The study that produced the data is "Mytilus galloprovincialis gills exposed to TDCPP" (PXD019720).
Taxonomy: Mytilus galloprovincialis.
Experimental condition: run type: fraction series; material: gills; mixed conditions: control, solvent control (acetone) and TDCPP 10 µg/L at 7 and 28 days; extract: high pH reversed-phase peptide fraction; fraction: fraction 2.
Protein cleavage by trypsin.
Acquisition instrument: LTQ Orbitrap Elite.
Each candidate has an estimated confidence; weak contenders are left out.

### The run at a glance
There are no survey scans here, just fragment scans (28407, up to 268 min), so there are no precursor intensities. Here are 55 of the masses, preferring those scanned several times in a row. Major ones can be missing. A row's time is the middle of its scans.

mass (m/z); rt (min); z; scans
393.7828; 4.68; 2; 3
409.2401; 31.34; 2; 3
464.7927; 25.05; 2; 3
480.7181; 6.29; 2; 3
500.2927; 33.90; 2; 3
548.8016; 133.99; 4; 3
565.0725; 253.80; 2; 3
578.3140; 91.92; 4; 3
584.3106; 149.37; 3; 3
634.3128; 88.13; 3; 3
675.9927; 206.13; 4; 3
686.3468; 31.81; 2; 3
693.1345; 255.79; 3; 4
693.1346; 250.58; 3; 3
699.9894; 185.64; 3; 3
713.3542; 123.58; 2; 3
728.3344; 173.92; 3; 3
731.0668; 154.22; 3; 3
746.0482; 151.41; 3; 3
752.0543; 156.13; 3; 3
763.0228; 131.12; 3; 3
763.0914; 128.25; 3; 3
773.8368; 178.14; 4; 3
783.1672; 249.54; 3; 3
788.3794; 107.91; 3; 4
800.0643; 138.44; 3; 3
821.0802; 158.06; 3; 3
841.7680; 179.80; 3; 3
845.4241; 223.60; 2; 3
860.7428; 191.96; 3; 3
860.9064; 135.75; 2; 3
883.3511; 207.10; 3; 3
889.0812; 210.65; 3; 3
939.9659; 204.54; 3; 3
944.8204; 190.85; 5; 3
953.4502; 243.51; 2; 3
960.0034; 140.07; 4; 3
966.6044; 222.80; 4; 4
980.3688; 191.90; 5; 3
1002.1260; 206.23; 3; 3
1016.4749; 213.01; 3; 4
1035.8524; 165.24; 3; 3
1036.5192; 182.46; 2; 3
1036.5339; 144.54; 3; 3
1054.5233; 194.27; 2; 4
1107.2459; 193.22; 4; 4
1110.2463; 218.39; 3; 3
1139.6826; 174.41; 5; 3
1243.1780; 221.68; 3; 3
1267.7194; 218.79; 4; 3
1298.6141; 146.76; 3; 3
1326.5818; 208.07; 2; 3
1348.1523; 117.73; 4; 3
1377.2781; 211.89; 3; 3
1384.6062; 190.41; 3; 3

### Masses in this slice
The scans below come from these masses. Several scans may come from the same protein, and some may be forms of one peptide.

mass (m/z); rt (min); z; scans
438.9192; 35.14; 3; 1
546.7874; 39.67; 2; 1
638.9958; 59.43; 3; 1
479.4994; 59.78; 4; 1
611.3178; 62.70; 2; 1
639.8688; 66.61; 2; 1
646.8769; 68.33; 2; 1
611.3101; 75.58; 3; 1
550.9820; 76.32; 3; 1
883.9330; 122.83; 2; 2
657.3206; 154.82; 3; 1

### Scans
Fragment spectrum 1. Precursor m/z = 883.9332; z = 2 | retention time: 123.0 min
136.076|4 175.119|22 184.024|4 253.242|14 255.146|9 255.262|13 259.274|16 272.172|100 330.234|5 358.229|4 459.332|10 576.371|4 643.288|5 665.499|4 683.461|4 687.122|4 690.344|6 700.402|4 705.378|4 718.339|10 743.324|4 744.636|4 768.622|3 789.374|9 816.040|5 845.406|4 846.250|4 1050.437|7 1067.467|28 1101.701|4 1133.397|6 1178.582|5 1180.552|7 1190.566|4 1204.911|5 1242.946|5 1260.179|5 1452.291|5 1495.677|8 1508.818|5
Sequence: [+229.1629]-QC[+57.0215]AEAYDILSDPR
Probability: 99%
Other candidates: nothing close
Fragment assignments: 136.076 = Y immonium, 175.119 = y1, 255.146 = y2-NH3, 272.172 = y2, 330.234 = a1, 358.229 = b1, 690.344 = a4, 700.402 = y6, 718.339 = b4, 789.374 = b5, 1050.437 = b7-NH3, 1067.467 = b7, 1178.582 = y10, 1180.552 = b8

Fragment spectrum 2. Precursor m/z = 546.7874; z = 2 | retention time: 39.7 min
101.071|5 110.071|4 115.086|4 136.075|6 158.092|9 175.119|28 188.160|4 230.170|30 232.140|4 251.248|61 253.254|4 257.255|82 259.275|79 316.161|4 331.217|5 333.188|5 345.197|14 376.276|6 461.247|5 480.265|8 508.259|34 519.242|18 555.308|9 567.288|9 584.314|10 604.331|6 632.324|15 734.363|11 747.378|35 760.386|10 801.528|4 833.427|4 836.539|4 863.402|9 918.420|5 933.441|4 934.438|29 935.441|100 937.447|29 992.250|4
Sequence: [+229.1629]-EC[+57.0215]LQTGR
Probability: 99%
Other candidates: nothing close
Fragment assignments: 101.071 = Q immonium, 158.092 = y1-NH3, 175.119 = y1, 230.170 = tag ion, 232.140 = y2, 316.161 = y3-NH3, 331.217 = a1, 333.188 = y3, 461.247 = y4, 519.242 = b2, 604.331 = a3, 632.324 = b3, 734.363 = y6, 760.386 = b4

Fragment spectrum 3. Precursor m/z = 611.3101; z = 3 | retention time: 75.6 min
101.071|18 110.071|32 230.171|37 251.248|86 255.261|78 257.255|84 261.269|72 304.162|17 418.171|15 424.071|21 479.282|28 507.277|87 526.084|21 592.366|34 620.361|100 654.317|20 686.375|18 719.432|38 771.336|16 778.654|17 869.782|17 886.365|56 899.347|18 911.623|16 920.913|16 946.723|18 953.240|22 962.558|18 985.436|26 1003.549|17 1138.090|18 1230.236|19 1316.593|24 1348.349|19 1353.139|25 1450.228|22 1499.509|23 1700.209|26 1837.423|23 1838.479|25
Sequence: [+229.1629]-GGYLVQVDNSHEER
Probability: 99%
Other candidates: nothing close
Fragment assignments: 101.071 = Q immonium, 110.071 = H immonium, 230.171 = tag ion, 304.162 = y2, 479.282 = a3, 507.277 = b3, 592.366 = a4, 620.361 = b4, 654.317 = y11-H2O++, 719.432 = b5, 771.336 = y6, 886.365 = y7, 985.436 = y8

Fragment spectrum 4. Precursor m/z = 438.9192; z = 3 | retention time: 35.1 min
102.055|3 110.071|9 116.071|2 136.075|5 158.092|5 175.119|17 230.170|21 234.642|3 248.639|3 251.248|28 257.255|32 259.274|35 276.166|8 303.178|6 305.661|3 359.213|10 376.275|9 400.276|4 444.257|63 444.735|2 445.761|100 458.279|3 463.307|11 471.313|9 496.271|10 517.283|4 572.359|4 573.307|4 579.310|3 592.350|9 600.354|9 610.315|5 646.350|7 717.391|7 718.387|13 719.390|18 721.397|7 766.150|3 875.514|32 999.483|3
Sequence: [+229.1629]-EHNIESK[+229.1629]
Probability: 75%
Other candidates: nothing close
Fragment assignments: 102.055 = E immonium, 110.071 = H immonium, 230.170 = tag ion, 248.639 = b2++, 305.661 = b3++, 359.213 = b1, 376.275 = y1, 463.307 = y2, 496.271 = b2, 592.350 = y3, 610.315 = b3

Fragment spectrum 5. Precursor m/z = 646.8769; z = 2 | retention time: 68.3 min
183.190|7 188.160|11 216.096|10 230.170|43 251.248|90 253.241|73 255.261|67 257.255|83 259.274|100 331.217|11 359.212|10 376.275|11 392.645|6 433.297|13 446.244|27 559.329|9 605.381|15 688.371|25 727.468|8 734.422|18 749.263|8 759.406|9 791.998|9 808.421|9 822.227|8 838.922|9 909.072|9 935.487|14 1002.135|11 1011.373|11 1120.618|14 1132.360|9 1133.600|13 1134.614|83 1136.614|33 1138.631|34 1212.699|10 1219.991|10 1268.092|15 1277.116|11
Sequence: [+229.1629]-ESIEATGK[+229.1629]
Probability: 95%
Other candidates: nothing close
Fragment assignments: 230.170 = tag ion, 331.217 = a1, 359.212 = b1, 376.275 = y1, 433.297 = y2, 446.244 = b2, 559.329 = b3, 605.381 = y4, 688.371 = b4, 734.422 = y5, 759.406 = b5

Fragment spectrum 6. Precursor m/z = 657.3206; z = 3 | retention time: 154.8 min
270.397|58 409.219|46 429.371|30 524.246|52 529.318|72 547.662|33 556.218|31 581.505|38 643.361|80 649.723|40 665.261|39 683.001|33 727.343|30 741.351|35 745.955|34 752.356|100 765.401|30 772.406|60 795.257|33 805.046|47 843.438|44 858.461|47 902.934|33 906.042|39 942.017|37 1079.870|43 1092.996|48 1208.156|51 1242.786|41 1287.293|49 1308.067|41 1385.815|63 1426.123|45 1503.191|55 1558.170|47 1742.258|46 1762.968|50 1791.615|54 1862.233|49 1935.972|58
Sequence: [+229.1629]-AIDNEANNFIDDSFR
Probability: 99%
Other candidates: nothing close
Fragment assignments: 409.219 = y3, 524.246 = y4, 529.318 = b3, 643.361 = b4, 752.356 = y6, 772.406 = b5, 843.438 = b6

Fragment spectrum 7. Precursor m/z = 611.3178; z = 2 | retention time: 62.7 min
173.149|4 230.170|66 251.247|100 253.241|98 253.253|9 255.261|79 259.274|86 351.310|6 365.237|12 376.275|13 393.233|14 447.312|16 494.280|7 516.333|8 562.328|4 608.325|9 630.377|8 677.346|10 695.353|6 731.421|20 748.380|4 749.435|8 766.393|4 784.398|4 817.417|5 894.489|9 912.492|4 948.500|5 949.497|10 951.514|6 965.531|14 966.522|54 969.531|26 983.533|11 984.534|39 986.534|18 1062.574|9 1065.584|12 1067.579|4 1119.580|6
Sequence: no reliable match

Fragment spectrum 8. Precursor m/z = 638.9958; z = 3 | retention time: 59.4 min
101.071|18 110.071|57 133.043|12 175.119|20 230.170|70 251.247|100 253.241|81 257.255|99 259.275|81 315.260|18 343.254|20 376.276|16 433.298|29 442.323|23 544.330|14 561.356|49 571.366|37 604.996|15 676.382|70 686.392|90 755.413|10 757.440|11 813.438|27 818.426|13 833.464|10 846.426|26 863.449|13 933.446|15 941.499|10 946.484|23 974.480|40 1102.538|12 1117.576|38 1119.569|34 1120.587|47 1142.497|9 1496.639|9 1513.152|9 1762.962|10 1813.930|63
Sequence: [+229.1629]-LVEDC[+57.0215]QQHDQGK[+229.1629]
Probability: 99%
Other candidates: nothing close
Fragment assignments: 101.071 = Q immonium, 110.071 = H immonium, 133.043 = C(cam) immonium, 230.170 = tag ion, 315.260 = a1, 343.254 = b1, 376.276 = y1, 433.298 = y2, 442.323 = b2, 544.330 = y3-NH3, 561.356 = y3, 571.366 = b3, 676.382 = y4, 686.392 = b4, 813.438 = y5, 818.426 = a5, 846.426 = b5, 941.499 = y6, 946.484 = a6, 974.480 = b6, 1102.538 = b7

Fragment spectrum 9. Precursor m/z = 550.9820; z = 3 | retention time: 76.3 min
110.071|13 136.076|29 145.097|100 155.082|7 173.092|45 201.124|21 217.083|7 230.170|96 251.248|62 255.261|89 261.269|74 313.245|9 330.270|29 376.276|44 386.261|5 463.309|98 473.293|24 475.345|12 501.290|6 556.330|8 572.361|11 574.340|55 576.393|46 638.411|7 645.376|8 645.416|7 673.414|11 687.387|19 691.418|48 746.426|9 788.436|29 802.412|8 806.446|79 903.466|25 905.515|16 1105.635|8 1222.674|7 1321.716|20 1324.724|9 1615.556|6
Sequence: TATDK[+229.1629]VDDLSK[+229.1629]
Probability: 99%
Other candidates: nothing close
Fragment assignments: 145.097 = a2, 155.082 = b2-H2O, 173.092 = b2, 201.124 = int(LS), 217.083 = int(TD), 230.170 = tag ion, 376.276 = y1, 463.309 = y2, 473.293 = int(DK[+229.1629]), 556.330 = int(TDK[+229.1629]-H2O), 572.361 = int(DK[+229.1629]V), 574.340 = int(TDK[+229.1629]), 576.393 = y3, 645.376 = int(ATDK[+229.1629]), 673.414 = y4-H2O, 687.387 = int(DK[+229.1629]VD), 691.418 = y4, 746.426 = b5, 788.436 = y5-H2O, 806.446 = y5, 905.515 = y6

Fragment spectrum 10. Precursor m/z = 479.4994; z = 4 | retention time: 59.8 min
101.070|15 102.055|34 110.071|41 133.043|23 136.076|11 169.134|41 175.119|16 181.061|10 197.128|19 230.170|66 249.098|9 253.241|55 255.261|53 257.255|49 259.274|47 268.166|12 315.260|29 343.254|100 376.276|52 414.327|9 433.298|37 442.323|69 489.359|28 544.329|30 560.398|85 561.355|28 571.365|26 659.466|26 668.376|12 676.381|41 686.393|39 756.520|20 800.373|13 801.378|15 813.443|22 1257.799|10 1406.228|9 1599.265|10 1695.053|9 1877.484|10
Same neutral mass as scan 8, in a different charge state and at about the same time. The peaks in common include scan 8's b2, b3, b4, y1, y2, y3, y4 and y5.
Sequence: [+229.1629]-LVEDC[+57.0215]QQHDQGK[+229.1629]
Probability: 99%
Other candidates: nothing close
Fragment assignments: 101.070 = Q immonium, 102.055 = E immonium, 110.071 = H immonium, 133.043 = C(cam) immonium, 230.170 = tag ion, 315.260 = a1, 343.254 = b1, 376.276 = y1, 414.327 = a2, 433.298 = y2, 442.323 = b2, 544.329 = y3-NH3, 561.355 = y3, 571.365 = b3, 668.376 = b4-H2O, 676.381 = y4, 686.393 = b4, 813.443 = y5

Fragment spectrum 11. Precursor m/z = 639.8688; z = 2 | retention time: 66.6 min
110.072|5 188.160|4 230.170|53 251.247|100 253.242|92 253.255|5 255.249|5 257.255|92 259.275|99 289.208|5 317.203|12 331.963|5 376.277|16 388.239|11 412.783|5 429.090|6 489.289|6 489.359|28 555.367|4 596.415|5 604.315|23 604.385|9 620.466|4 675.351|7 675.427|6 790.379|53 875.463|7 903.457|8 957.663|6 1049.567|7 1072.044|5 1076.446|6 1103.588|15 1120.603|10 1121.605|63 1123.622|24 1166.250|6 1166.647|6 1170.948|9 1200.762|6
Sequence: [+229.1629]-SATDADIK[+229.1629]
Probability: 99%
Other candidates: nothing close
Fragment assignments: 230.170 = tag ion, 289.208 = a1, 317.203 = b1, 376.277 = y1, 388.239 = b2, 489.289 = b3, 489.359 = y2, 604.315 = b4, 604.385 = y3, 675.351 = b5, 675.427 = y4, 790.379 = b6, 875.463 = a7, 903.457 = b7

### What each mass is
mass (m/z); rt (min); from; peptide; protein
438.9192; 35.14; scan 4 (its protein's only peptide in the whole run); [+229.1629]-EHNIESK[+229.1629] (uncertain); Uncharacterized protein (A0A8B6EUT0), if the peptide is right (rests on one peptide)
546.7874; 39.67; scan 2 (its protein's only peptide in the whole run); [+229.1629]-EC[+57.0215]LQTGR; Metalloendopeptidase (A0A8B6HP21) (rests on one peptide)
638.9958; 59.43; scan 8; [+229.1629]-LVEDC[+57.0215]QQHDQGK[+229.1629]; EF-hand domain-containing family member C2 (A0A8B6FB46)
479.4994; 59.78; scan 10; [+229.1629]-LVEDC[+57.0215]QQHDQGK[+229.1629]; EF-hand domain-containing family member C2 (A0A8B6FB46)
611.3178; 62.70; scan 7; unknown; -
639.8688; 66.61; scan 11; [+229.1629]-SATDADIK[+229.1629]; DnaJ homolog subfamily B member 13 (A0A8B6DBX9)
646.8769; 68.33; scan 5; [+229.1629]-ESIEATGK[+229.1629]; Dynein heavy chain, axonemal (A0A8B6GFB5)
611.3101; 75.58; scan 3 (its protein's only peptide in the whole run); [+229.1629]-GGYLVQVDNSHEER; C-type lectin domain-containing protein (A0A8B6CQV4) (rests on one peptide)
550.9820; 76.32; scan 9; TATDK[+229.1629]VDDLSK[+229.1629]; Periplasmic divalent cation tolerance protein (A0A8B6HSX7)
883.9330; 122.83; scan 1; [+229.1629]-QC[+57.0215]AEAYDILSDPR; DnaJ homolog subfamily B member 13 (A0A8B6DBX9)
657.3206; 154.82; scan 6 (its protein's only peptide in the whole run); [+229.1629]-AIDNEANNFIDDSFR; Dynein heavy chain, axonemal (A0A8B6GIW3) (rests on one peptide)

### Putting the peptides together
- Scans 1 and 11: 2 peptides of DnaJ homolog subfamily B member 13 (MGAL_10B056970, A0A8B6DBX9). These scans cover residues 14-21 and 48-60 of its 317 residues.